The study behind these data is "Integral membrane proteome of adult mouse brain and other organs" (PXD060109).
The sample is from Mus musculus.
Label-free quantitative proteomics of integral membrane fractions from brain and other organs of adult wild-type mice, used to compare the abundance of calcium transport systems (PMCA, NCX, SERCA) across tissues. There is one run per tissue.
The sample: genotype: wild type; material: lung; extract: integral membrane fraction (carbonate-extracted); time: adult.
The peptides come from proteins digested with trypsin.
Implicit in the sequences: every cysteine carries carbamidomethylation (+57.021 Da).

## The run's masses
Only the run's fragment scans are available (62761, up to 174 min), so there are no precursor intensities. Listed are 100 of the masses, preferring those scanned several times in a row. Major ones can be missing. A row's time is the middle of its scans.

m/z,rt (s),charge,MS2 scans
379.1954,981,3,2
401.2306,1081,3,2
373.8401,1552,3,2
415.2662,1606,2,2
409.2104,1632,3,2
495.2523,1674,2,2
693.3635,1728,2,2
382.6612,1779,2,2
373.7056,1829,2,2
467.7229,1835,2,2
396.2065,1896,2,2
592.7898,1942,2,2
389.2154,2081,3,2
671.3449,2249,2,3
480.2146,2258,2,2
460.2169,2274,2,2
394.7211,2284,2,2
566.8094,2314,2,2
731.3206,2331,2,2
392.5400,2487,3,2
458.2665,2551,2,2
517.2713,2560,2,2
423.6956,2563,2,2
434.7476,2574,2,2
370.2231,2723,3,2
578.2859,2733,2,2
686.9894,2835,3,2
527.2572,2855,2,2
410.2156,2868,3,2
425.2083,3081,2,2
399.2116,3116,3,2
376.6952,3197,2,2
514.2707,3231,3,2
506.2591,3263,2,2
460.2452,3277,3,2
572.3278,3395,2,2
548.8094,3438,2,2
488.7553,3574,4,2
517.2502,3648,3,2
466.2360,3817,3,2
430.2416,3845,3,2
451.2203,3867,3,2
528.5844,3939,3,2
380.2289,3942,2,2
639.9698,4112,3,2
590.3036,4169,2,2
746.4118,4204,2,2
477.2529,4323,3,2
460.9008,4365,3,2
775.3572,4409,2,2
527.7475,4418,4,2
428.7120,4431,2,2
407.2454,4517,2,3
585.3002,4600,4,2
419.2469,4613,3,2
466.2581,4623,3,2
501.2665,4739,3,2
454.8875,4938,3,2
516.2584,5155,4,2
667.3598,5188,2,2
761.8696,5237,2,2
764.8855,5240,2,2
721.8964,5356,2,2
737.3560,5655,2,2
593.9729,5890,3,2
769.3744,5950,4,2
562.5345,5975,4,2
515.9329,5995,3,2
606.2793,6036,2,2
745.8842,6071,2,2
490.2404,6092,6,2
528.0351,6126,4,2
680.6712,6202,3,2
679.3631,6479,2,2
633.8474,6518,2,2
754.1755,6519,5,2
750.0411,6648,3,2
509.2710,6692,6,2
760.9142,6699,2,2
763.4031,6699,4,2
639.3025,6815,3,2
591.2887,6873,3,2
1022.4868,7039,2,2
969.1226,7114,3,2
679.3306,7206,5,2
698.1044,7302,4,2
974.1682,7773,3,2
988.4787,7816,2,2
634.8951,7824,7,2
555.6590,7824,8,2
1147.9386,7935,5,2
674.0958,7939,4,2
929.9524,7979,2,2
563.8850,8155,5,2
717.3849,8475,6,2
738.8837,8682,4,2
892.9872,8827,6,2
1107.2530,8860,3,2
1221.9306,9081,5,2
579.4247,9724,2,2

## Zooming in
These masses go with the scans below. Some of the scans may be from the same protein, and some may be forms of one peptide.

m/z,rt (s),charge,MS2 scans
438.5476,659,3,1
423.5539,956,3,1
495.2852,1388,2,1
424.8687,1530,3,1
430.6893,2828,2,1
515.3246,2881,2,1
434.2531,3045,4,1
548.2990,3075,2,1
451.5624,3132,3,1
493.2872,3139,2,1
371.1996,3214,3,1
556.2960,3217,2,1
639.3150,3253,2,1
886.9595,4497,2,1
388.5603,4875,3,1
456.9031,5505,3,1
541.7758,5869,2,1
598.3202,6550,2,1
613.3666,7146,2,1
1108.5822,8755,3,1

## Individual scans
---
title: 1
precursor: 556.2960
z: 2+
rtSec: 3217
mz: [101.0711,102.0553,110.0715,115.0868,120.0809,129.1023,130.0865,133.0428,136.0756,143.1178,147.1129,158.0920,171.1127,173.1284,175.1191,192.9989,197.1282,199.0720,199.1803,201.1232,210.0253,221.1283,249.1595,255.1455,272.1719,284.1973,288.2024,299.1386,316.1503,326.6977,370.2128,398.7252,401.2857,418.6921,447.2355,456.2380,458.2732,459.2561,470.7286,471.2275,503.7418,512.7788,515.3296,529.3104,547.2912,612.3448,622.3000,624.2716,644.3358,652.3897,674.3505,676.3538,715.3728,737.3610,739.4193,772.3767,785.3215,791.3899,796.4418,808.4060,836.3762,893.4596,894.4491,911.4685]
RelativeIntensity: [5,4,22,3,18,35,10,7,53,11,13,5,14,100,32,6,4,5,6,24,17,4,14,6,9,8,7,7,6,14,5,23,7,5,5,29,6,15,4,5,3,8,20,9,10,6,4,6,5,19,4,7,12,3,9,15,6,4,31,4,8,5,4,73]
Proposed peptide: SLDGSHNLLR
How sure: 99%
Fragment ions:
  110.0715 Imm-H
  158.0920 y1-NH3
  173.1284 a2
  175.1191 y1
  201.1232 b2
  288.2024 y2
  299.1386 b6²⁺
  316.1503 b3
  326.6977 y5²⁺
  370.2128 y6²⁺
  398.7252 y7²⁺
  401.2857 y3
  447.2355 y8-H2O²⁺
  456.2380 y8²⁺
  512.7788 y9²⁺
  515.3296 y4
  547.2912 precursor-H2O²⁺
  652.3897 y5
  739.4193 y6
  796.4418 y7
  893.4596 y8-H2O
  894.4491 y8-NH3
  911.4685 y8

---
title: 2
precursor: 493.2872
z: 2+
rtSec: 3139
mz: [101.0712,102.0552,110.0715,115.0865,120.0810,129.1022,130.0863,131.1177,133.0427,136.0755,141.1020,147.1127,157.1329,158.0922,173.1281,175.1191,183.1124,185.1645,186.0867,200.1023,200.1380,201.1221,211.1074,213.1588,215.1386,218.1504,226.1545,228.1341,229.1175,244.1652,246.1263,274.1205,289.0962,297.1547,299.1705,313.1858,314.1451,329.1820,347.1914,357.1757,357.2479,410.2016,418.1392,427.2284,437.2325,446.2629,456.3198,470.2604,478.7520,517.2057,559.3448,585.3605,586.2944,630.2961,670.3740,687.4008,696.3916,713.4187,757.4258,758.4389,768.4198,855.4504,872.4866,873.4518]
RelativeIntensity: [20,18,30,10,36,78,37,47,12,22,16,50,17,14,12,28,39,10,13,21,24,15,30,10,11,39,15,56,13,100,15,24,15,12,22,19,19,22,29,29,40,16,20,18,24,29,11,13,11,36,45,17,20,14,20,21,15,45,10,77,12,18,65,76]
Proposed peptide: INAQLVEAK
How sure: 99%
Fragment ions:
  101.0712 Imm-Q
  102.0552 Imm-E
  129.1022 y1-H2O
  130.0863 y1-NH3
  147.1127 y1
  200.1380 a2
  201.1221 y2-NH3
  211.1074 b2-NH3
  218.1504 y2
  228.1341 b2
  299.1705 b3
  313.1858 internal AQL
  314.1451 internal NAQ
  329.1820 y3-H2O
  347.1914 y3
  410.2016 b4-NH3
  427.2284 b4
  446.2629 y4
  470.2604 internal QLVE
  559.3448 y5
  670.3740 y6-NH3
  687.4008 y6
  758.4389 y7
  768.4198 b7
  855.4504 y8-NH3
  872.4866 y8
Probable co-eluting peptide: ICQEVLPK (2+), giving y2 244.1652, b2 274.1205, y3 357.2479, y4 456.3198, y5 585.3605, y6 713.4187, y7 873.4518

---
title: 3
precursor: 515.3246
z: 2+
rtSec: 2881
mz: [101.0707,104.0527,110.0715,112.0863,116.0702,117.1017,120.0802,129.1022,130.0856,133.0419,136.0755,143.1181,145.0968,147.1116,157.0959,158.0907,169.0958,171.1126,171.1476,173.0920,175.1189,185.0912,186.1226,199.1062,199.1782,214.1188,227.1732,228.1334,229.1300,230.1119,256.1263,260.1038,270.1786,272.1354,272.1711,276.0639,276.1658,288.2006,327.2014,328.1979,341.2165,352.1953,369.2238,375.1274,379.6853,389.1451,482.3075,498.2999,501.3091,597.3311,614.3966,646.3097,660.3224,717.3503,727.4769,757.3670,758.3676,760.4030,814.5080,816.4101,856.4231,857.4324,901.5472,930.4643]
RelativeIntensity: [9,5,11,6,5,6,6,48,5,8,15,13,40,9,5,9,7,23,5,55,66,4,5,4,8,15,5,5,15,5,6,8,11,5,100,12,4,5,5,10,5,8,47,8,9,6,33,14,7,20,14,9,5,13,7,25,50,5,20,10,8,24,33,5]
Proposed peptide: KSSIIIVNR
How sure: 99%
Fragment ions:
  112.0863 Imm-R-NH3
  158.0907 y1-NH3
  175.1189 y1
  199.1062 b2-NH3
  272.1354 y2-NH3
  501.3091 y4
  614.3966 y5
  727.4769 y6
  814.5080 y7
  901.5472 y8

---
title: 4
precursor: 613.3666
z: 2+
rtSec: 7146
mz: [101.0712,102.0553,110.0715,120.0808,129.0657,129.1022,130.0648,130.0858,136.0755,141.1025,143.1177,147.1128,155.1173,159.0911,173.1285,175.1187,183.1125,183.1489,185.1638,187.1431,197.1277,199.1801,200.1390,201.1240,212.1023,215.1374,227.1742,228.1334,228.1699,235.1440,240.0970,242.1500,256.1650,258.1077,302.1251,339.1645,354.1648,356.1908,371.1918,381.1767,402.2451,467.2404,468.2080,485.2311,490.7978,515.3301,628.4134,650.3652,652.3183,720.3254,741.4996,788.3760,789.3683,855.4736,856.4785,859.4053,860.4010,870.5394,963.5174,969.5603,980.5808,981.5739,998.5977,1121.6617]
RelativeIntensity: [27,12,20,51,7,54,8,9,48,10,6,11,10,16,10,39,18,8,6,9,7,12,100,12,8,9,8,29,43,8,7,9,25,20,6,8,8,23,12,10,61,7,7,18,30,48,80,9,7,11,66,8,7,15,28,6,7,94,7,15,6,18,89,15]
Proposed peptide: NLQEILIGAVR
How sure: 99%
Fragment ions:
  101.0712 Imm-Q
  102.0553 Imm-E
  129.0657 internal GA
  175.1187 y1
  199.1801 internal IL-CO
  200.1390 a2
  227.1742 internal IL
  228.1334 b2
  240.0970 internal QE-H2O
  242.1500 internal LQ
  258.1077 internal QE
  339.1645 b3-NH3
  356.1908 b3
  371.1918 internal LQE
  402.2451 y4
  468.2080 b4-NH3
  485.2311 b4
  490.7978 y9-H2O²⁺
  515.3301 y5
  628.4134 y6
  741.4996 y7
  870.5394 y8
  980.5808 y9-H2O
  981.5739 y9-NH3
  998.5977 y9

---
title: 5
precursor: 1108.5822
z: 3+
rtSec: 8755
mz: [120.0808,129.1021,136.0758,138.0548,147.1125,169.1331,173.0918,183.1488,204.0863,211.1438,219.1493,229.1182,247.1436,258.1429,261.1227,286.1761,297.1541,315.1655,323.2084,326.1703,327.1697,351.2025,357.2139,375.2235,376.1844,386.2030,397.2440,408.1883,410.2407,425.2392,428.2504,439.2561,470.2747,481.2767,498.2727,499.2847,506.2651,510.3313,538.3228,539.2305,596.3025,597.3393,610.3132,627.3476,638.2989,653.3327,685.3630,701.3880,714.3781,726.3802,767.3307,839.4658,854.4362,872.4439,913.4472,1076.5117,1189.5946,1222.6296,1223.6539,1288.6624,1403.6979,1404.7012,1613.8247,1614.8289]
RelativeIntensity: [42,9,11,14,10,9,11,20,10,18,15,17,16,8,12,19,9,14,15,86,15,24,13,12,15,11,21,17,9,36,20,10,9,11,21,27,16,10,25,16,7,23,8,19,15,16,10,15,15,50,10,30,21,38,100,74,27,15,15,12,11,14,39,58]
Proposed peptide: TAIAAAQSGTPGPVFVELPLDVLYPYFMVEK
How sure: 99%
Fragment ions:
  120.0808 Imm-F
  129.1021 y1-H2O
  136.0758 Imm-Y
  147.1125 y1
  173.0918 b2
  183.1488 internal LP-CO
  211.1438 internal LP
  219.1493 internal VF-CO
  229.1182 internal VE
  247.1436 internal VF
  258.1429 y2-H2O
  261.1227 internal YP
  286.1761 b3
  326.1703 internal PLD
  327.1697 y5²⁺
  351.2025 internal PGPV
  357.2139 b4
  375.2235 y3
  376.1844 internal FVE
  408.1883 internal PYF
  410.2407 b5-H2O
  425.2392 internal PLDV
  428.2504 b5
  439.2561 internal VELP
  481.2767 b6-H2O
  498.2727 internal PGPVF
  499.2847 b6
  506.2651 y4
  538.3228 internal PLDVL
  539.2305 internal PYFM
  597.3393 internal PGPVFV
  610.3132 b7-NH3
  627.3476 b7
  638.2989 internal PYFMV
  653.3327 y5
  701.3880 internal PLDVLY
  714.3781 b8
  854.4362 b10-H2O
  872.4439 b10
  913.4472 y7
  1076.5117 y8
  1189.5946 y9
  1288.6624 y10
  1403.6979 y11
  1404.7012 y25-NH3²⁺
  1613.8247 y13
  1614.8289 y13 isotope

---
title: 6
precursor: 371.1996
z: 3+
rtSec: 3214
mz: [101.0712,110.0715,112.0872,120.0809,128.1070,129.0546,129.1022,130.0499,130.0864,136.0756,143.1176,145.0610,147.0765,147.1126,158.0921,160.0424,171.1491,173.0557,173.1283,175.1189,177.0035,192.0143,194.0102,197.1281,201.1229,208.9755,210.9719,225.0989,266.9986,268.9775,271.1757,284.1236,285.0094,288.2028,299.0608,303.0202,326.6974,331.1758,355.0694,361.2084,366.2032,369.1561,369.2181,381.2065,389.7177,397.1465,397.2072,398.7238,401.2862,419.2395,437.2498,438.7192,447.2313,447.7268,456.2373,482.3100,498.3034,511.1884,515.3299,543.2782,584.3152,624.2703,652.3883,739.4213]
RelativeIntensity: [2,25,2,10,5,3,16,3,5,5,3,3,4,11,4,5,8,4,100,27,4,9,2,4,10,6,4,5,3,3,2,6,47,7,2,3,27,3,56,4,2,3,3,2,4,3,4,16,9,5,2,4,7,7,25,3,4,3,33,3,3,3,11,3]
Same neutral mass as scan 1, in a different charge state and at about the same time. Shared peaks include that scan's y2, y3, y4, y5, y5²⁺, y6, y7²⁺ and y8²⁺.
Proposed peptide: SLDGSHNLLR
How sure: 99%
Fragment ions:
  110.0715 Imm-H
  112.0872 Imm-R-NH3
  145.0610 internal GS
  158.0921 y1-NH3
  173.0557 internal DG
  173.1283 a2
  175.1189 y1
  201.1229 b2
  225.0989 internal SH
  271.1757 y2-NH3
  288.2028 y2
  326.6974 y5²⁺
  361.2084 y6-H2O²⁺
  389.7177 y7-H2O²⁺
  397.1465 internal DGSH
  398.7238 y7²⁺
  401.2862 y3
  447.2313 y8-H2O²⁺
  447.7268 y8-NH3²⁺
  456.2373 y8²⁺
  498.3034 y4-NH3
  515.3299 y4
  652.3883 y5
  739.4213 y6

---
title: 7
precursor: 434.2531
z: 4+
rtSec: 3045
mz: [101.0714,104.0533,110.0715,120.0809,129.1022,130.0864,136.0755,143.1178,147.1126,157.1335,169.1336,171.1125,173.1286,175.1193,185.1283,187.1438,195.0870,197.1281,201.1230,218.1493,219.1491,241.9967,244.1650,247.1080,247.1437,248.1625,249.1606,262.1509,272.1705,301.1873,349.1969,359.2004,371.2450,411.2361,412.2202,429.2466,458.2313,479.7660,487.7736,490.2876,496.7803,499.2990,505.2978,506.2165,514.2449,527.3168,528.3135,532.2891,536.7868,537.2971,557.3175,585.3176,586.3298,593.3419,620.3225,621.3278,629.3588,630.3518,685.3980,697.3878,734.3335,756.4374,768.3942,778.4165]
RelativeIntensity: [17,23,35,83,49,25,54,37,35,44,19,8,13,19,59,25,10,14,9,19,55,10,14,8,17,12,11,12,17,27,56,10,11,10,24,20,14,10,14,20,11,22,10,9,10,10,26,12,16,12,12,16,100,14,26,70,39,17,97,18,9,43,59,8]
Proposed peptide: TLHQSKPVTITVQGPK
How sure: 90%
Fragment ions:
  101.0714 Imm-Q
  110.0715 Imm-H
  129.1022 y1-H2O
  130.0864 y1-NH3
  147.1126 y1
  187.1438 a2
  197.1281 b2-H2O
  244.1650 y2
  301.1873 y3
  411.2361 y4-H2O
  412.2202 y4-NH3
  429.2466 y4
  487.7736 b9-H2O²⁺
  496.7803 b9²⁺
  528.3135 y5
  629.3588 y6

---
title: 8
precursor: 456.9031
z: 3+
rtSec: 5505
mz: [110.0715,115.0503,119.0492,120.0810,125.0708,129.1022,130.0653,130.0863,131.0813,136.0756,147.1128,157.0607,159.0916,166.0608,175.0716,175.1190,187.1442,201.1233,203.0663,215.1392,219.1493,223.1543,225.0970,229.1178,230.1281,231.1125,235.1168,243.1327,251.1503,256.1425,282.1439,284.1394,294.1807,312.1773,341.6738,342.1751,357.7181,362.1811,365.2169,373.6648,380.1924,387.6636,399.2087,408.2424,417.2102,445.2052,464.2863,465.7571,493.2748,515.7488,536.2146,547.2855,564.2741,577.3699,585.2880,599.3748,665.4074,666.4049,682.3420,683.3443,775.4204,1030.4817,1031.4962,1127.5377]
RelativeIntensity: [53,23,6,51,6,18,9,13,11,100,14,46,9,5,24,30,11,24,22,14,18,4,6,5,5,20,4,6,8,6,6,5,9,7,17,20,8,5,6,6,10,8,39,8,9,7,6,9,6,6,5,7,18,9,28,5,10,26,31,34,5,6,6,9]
Proposed peptide: QFYDTHLVAFK
How sure: 99%
Fragment ions:
  110.0715 Imm-H
  120.0810 Imm-F
  129.1022 y1-H2O
  130.0863 y1-NH3
  136.0756 Imm-Y
  147.1128 y1
  294.1807 y2
  357.7181 y6²⁺
  365.2169 y3
  387.6636 b6-H2O²⁺
  408.2424 y7²⁺
  464.2863 y4
  465.7571 y8²⁺
  536.2146 b4-H2O
  547.2855 y9²⁺
  577.3699 y5

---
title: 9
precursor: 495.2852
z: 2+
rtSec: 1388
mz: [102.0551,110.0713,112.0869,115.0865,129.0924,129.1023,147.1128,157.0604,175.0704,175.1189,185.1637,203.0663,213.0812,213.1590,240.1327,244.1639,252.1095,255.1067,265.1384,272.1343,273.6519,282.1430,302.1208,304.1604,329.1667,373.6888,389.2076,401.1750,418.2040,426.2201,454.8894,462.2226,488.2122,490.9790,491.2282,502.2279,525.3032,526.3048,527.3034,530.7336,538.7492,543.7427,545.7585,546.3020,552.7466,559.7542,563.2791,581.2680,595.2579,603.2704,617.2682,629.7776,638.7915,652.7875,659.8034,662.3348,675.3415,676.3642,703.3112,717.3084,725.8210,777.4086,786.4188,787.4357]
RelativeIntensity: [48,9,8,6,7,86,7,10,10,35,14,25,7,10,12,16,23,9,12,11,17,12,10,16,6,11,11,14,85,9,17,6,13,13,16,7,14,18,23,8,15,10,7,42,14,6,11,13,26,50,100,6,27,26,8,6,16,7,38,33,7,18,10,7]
Proposed peptide: VLTLHHNR
How sure: 90%
Fragment ions:
  110.0713 Imm-H
  112.0869 Imm-R-NH3
  175.1189 y1
  185.1637 a2
  213.1590 b2
  272.1343 y2-NH3
  282.1430 y4²⁺
  389.2076 y6²⁺
  426.2201 y3
  563.2791 y4
  676.3642 y5
  777.4086 y6

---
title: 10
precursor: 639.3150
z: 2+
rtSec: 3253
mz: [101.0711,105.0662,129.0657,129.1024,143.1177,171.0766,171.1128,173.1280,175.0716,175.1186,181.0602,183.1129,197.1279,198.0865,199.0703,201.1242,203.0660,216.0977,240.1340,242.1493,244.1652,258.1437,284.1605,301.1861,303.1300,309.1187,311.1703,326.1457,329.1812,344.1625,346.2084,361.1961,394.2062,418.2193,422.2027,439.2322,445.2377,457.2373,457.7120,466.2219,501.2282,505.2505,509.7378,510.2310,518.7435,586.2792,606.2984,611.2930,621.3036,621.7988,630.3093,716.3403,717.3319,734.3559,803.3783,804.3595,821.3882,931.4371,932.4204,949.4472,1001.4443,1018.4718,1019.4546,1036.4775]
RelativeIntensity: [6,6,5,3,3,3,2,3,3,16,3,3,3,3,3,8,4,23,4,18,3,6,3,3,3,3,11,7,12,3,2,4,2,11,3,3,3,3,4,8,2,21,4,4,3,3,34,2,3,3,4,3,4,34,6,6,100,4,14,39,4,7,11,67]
Proposed peptide: AGLSQSQTSGWR
How sure: 99%
Fragment ions:
  101.0711 a2
  129.0657 b2
  143.1177 internal GL-CO
  171.1128 internal GL
  173.1280 internal LS-CO
  175.1186 y1
  183.1129 internal LS-H2O
  198.0865 internal SQ-H2O
  201.1242 internal LS
  216.0977 internal SQ
  240.1340 internal GLS-H2O
  242.1493 b3
  258.1437 internal GLS
  301.1861 a4
  303.1300 internal SQS
  311.1703 b4-H2O
  329.1812 b4
  361.1961 y2
  418.2193 y3
  439.2322 b5-H2O
  457.2373 b5
  466.2219 y8-H2O²⁺
  505.2505 y4
  509.7378 y9-H2O²⁺
  510.2310 y9-NH3²⁺
  518.7435 y9²⁺
  606.2984 y5
  630.3093 precursor-H2O²⁺
  716.3403 y6-H2O
  717.3319 y6-NH3
  734.3559 y6
  803.3783 y7-H2O
  804.3595 y7-NH3
  821.3882 y7
  931.4371 y8-H2O
  932.4204 y8-NH3
  949.4472 y8
  1018.4718 y9-H2O
  1019.4546 y9-NH3
  1036.4775 y9

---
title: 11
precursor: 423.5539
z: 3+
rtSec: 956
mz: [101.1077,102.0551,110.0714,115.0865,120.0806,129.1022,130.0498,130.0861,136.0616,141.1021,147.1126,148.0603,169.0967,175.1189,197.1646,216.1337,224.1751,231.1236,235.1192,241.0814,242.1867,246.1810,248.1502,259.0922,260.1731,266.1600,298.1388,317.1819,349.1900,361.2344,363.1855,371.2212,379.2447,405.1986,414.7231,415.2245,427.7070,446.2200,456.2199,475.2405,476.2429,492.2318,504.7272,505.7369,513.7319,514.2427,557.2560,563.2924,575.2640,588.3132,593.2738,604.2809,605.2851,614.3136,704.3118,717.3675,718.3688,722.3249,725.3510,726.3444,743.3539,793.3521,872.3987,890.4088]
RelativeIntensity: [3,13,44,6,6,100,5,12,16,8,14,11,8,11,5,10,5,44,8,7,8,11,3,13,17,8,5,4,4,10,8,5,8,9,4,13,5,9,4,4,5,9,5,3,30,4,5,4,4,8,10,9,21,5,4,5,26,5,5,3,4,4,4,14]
Proposed peptide: LKHPAETSKEE
How sure: 99%
Fragment ions:
  101.1077 Imm-K
  102.0551 Imm-E
  110.0714 Imm-H
  130.0498 y1-H2O
  148.0603 y1
  224.1751 b2-H2O
  242.1867 b2
  259.0922 y2-H2O
  298.1388 internal PAE
  317.1819 internal TSK
  361.2344 b3-H2O
  379.2447 b3
  405.1986 y3
  492.2318 y4
  514.2427 y9²⁺
  575.2640 y5-H2O
  593.2738 y5
  614.3136 internal PAETSK
  704.3118 y6-H2O
  722.3249 y6
  793.3521 y7
  872.3987 y8-H2O
  890.4088 y8

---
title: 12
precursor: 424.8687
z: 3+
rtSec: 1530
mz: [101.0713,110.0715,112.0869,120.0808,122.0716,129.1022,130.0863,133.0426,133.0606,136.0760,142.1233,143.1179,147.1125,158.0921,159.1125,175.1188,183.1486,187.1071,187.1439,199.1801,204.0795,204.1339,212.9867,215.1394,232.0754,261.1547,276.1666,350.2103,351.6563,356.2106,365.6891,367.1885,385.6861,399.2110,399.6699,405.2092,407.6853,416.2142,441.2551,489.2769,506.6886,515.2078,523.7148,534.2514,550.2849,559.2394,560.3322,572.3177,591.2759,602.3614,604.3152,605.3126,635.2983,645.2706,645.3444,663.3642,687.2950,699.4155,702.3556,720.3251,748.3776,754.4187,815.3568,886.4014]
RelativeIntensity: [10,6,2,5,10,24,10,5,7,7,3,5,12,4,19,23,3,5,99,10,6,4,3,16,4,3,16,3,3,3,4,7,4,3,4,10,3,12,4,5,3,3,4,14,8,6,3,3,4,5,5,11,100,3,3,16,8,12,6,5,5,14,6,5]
Proposed peptide: IICAQQCSHR
How sure: 90%
Fragment ions:
  101.0713 Imm-Q
  110.0715 Imm-H
  112.0869 Imm-R-NH3
  133.0426 Imm-C(cam)
  158.0921 y1-NH3
  175.1188 y1
  199.1801 a2
  399.2110 y3
  399.6699 y6-NH3²⁺
  515.2078 y8-NH3²⁺
  523.7148 y8²⁺
  559.2394 y4
  687.2950 y5
  815.3568 y6
  886.4014 y7
Probable co-eluting peptide: TLTEETR (2+), giving b2 215.1394, y2 276.1666, y3 405.2092, y4 534.2514, y5 635.2983, y6 748.3776

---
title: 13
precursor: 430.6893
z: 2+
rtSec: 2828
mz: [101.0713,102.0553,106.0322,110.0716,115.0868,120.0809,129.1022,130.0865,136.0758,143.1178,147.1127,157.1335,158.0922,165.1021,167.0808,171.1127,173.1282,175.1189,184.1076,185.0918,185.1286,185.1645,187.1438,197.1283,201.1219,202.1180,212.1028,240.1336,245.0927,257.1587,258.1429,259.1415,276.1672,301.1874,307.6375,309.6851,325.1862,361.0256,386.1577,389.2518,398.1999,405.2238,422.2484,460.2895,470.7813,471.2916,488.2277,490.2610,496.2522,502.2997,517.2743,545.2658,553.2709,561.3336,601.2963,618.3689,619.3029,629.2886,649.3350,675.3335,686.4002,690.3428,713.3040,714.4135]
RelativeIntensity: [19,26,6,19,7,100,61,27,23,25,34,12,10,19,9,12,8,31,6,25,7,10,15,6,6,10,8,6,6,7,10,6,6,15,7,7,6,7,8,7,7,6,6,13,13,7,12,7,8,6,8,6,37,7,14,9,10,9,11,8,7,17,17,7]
Proposed peptide: FCGSFSR
How sure: 98%
Fragment ions:
  120.0809 Imm-F
  158.0922 y1-NH3
  175.1189 y1
  496.2522 y4
  553.2709 y5
  713.3040 y6

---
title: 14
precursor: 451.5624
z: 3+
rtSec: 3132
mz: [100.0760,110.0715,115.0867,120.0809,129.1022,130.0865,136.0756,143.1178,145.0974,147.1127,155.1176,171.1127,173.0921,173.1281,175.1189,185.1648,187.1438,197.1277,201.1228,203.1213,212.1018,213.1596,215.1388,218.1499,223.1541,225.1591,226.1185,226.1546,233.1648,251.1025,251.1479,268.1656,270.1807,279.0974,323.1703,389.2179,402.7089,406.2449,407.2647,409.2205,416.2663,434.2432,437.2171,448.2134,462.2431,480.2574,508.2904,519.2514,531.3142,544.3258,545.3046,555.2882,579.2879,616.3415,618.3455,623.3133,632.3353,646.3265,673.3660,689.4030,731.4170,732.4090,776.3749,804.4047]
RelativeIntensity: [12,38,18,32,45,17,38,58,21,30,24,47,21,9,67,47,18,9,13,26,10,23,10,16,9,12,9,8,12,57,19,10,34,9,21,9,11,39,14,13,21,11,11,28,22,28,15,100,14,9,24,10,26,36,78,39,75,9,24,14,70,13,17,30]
Proposed peptide: HLQTPCAELQR
How sure: 99%
Fragment ions:
  110.0715 Imm-H
  175.1189 y1
  223.1541 a2
  251.1479 b2
  416.2663 y3
  437.2171 y7²⁺
  462.2431 b4-H2O
  480.2574 b4
  545.3046 y4
  616.3415 y5
  776.3749 y6
Probable co-eluting peptide: VMEHFIK (2+), giving y1 147.1127, y3 407.2647, y4 544.3258, y5 673.3660, y6 804.4047

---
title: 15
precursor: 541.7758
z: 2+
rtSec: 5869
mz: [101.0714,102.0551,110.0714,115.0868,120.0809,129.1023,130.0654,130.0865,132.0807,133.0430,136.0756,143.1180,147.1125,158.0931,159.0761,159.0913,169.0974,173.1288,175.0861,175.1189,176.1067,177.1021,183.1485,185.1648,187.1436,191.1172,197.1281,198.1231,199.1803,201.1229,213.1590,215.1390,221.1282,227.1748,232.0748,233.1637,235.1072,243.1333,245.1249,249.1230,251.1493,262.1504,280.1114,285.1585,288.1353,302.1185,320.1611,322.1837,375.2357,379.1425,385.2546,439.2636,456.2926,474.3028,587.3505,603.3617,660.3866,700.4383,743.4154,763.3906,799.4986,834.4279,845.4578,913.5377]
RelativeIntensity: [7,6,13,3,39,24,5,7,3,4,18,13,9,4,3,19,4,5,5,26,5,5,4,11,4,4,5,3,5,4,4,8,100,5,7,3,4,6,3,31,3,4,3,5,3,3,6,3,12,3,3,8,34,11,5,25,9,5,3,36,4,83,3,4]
Proposed peptide: TFACFPALR
How sure: 99%
Fragment ions:
  120.0809 Imm-F
  133.0430 Imm-C(cam)
  158.0931 y1-NH3
  169.0974 internal PA
  175.1189 y1
  221.1282 a2
  232.0748 internal AC
  249.1230 b2
  320.1611 b3
  379.1425 internal FAC
  439.2636 y4-NH3
  456.2926 y4
  603.3617 y5
  763.3906 y6
  834.4279 y7
Probable co-eluting peptide: KVFLSTTGGAWVISR (3+), giving y2 262.1504, b3 375.2357, y4 474.3028, y5 660.3866, y8 845.4578

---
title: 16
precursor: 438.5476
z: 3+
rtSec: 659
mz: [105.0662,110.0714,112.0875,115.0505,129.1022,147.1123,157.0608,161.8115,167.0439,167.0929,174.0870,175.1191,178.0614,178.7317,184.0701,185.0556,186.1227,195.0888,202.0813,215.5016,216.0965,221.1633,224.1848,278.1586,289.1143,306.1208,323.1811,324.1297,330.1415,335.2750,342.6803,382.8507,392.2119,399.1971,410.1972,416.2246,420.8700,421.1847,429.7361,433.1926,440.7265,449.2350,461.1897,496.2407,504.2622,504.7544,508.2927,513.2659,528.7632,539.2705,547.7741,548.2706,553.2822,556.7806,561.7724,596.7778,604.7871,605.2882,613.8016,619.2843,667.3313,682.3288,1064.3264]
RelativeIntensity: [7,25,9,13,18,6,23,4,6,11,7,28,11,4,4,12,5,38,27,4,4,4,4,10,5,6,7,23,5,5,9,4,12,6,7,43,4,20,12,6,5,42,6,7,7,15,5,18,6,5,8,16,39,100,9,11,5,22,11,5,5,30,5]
Proposed peptide: SNSQNVESHRR
How sure: 99%
Fragment ions:
  110.0714 Imm-H
  112.0875 Imm-R-NH3
  174.0870 a2
  175.1191 y1
  184.0701 b2-H2O
  185.0556 b2-NH3
  202.0813 b2
  216.0965 internal SQ
  278.1586 y4²⁺
  289.1143 b3
  330.1415 internal NSQ
  342.6803 y5²⁺
  392.2119 y6²⁺
  440.7265 y7-NH3²⁺
  449.2350 y7²⁺
  504.2622 y8-H2O²⁺
  504.7544 y8-NH3²⁺
  513.2659 y8²⁺
  547.7741 y9-H2O²⁺
  548.2706 y9-NH3²⁺
  556.7806 y9²⁺
  605.2882 y10-NH3²⁺
  613.8016 y10²⁺
  667.3313 y5-NH3

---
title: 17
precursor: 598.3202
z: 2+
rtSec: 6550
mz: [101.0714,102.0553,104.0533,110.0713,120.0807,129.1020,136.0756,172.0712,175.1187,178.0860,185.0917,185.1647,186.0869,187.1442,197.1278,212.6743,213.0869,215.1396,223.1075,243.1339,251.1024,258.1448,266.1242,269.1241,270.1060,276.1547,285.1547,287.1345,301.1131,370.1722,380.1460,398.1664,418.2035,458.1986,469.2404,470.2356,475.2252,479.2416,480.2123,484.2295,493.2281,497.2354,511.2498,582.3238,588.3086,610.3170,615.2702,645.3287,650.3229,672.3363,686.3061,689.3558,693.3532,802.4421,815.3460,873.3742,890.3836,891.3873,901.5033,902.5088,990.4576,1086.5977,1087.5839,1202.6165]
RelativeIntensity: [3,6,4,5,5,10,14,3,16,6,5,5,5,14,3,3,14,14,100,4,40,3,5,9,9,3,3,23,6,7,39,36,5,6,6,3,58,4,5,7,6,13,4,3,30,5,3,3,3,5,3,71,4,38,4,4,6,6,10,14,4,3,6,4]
Proposed peptide: none found

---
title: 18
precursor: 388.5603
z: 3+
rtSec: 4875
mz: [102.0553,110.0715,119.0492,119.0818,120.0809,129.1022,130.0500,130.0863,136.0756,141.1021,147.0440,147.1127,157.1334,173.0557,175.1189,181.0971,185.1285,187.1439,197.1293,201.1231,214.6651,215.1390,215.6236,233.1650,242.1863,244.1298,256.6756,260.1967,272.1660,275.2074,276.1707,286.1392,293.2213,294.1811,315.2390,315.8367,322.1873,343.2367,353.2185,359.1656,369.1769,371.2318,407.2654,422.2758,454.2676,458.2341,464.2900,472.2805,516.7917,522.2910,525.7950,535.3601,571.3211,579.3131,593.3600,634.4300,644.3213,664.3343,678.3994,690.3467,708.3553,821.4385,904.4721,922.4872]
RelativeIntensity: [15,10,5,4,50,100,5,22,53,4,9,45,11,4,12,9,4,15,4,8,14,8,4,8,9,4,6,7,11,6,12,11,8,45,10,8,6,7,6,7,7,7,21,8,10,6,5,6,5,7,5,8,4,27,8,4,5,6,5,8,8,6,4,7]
Proposed peptide: LKTLEGDIFK
How sure: 99%
Fragment ions:
  102.0553 Imm-E
  120.0809 Imm-F
  129.1022 y1-H2O
  130.0863 y1-NH3
  147.1127 y1
  242.1863 b2
  276.1707 y2-H2O
  286.1392 internal GDI
  294.1811 y2
  315.2390 a3
  343.2367 b3
  407.2654 y3
  516.7917 y9-H2O²⁺
  522.2910 y4
  525.7950 y9²⁺
  579.3131 y5
  690.3467 y6-H2O
  708.3553 y6
  821.4385 y7
  904.4721 y8-H2O
  922.4872 y8

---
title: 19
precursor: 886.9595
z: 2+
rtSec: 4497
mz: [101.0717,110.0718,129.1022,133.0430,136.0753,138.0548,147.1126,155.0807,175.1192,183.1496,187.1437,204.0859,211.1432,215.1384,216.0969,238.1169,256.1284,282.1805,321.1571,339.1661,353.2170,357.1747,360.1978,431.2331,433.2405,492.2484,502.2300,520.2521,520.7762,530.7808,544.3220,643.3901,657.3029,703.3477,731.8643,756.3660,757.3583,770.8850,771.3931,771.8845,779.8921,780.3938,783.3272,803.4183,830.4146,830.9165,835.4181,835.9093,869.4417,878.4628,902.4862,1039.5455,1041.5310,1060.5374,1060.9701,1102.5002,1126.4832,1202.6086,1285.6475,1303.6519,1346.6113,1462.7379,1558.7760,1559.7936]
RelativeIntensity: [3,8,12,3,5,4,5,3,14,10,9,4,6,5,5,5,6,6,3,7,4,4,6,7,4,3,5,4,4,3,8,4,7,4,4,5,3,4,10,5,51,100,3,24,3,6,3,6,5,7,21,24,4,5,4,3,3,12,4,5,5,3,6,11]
Proposed peptide: LTPGTTYHVCVLAANR
How sure: 99%
Fragment ions:
  110.0718 Imm-H
  133.0430 Imm-C(cam)
  136.0753 Imm-Y
  155.0807 internal PG
  175.1192 y1
  187.1437 a2
  215.1384 b2
  238.1169 internal TPG-H2O
  256.1284 internal TPG
  357.1747 internal TPGT
  360.1978 y3
  431.2331 y4
  544.3220 y5
  643.3901 y6
  657.3029 internal PGTTYH
  770.8850 y14-H2O²⁺
  779.8921 y14²⁺
  803.4183 y7
  830.4146 y15²⁺
  830.9165 y15²⁺ isotope
  902.4862 y8
  1039.5455 y9
  1202.6086 y10
  1285.6475 y11-H2O
  1303.6519 y11
  1558.7760 y14

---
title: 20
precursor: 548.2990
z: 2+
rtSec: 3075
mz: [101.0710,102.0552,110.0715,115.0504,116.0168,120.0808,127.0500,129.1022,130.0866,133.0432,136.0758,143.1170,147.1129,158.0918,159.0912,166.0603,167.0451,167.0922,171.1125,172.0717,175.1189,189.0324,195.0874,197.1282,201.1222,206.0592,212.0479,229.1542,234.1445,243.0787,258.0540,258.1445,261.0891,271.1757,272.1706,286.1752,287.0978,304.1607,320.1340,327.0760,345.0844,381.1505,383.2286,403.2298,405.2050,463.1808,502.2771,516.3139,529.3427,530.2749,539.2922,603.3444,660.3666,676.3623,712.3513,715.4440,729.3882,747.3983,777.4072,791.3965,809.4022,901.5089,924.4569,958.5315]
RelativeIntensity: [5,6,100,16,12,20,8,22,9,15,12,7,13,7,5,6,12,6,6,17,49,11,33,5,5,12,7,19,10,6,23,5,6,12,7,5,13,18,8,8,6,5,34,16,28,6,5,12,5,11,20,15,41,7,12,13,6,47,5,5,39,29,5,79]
Proposed peptide: HGGESVAAVLR
How sure: 99%
Fragment ions:
  102.0552 Imm-E
  110.0715 Imm-H
  158.0918 y1-NH3
  167.0922 a2
  175.1189 y1
  195.0874 b2
  258.1445 internal SVA
  271.1757 y2-NH3
  381.1505 b4
  529.3427 y5
  539.2922 precursor-H2O²⁺
  715.4440 y7
  901.5089 y9
  958.5315 y10
Probable co-eluting peptide: GGGDPYSDLSK (2+), giving b2 115.0504, y1 147.1129, b3 172.0717, y2 234.1445, b4 287.0978, y6 712.3513, y7 809.4022

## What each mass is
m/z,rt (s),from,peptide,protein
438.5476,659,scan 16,SNSQNVESHRR,Arhgef26
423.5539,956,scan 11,LKHPAETSKEE,Mfsd10
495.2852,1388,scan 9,VLTLHHNR,Lrrn4
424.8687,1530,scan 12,IICAQQCSHR,Egfr
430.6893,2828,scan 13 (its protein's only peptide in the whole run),FCGSFSR,Scarf2 (rests on one peptide)
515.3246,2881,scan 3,KSSIIIVNR,Ilvbl
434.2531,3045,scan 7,TLHQSKPVTITVQGPK,Fcgr2
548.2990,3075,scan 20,HGGESVAAVLR,Ilvbl
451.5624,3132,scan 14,HLQTPCAELQR,Lrrn4
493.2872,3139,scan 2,INAQLVEAK,Atp11c
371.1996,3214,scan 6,SLDGSHNLLR,Lrrn4
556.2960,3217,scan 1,SLDGSHNLLR,Lrrn4
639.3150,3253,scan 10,AGLSQSQTSGWR,Lrrn4
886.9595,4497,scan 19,LTPGTTYHVCVLAANR,Lrrn4
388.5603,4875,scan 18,LKTLEGDIFK,Lrrn4
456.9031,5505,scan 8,QFYDTHLVAFK,Lrrn4
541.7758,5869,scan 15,TFACFPALR,Lrrn4
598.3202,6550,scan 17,unlabelled,-
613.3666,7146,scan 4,NLQEILIGAVR,Egfr
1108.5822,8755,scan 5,TAIAAAQSGTPGPVFVELPLDVLYPYFMVEK,Ilvbl

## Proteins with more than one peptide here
- Scans 1, 6, 8, 9, 10, 14, 15, 18 and 19: 8 peptides of Leucine-rich repeat neuronal protein 4 (Lrrn4, P59383). These scans cover residues 86-95, 110-117, 172-180, 243-252, 551-561, 637-664 and 711-721 of its 733 residues.
- Scans 3, 5 and 20: 3 peptides of 2-hydroxyacyl-CoA lyase 2 (Ilvbl, Q8BU33). These scans cover residues 53-63, 191-221 and 367-375 of its 632 residues.
- Scans 4 and 12: 2 peptides of Epidermal growth factor receptor (Egfr, Q01279). These scans cover residues 139-149 and 213-222 of its 1210 residues.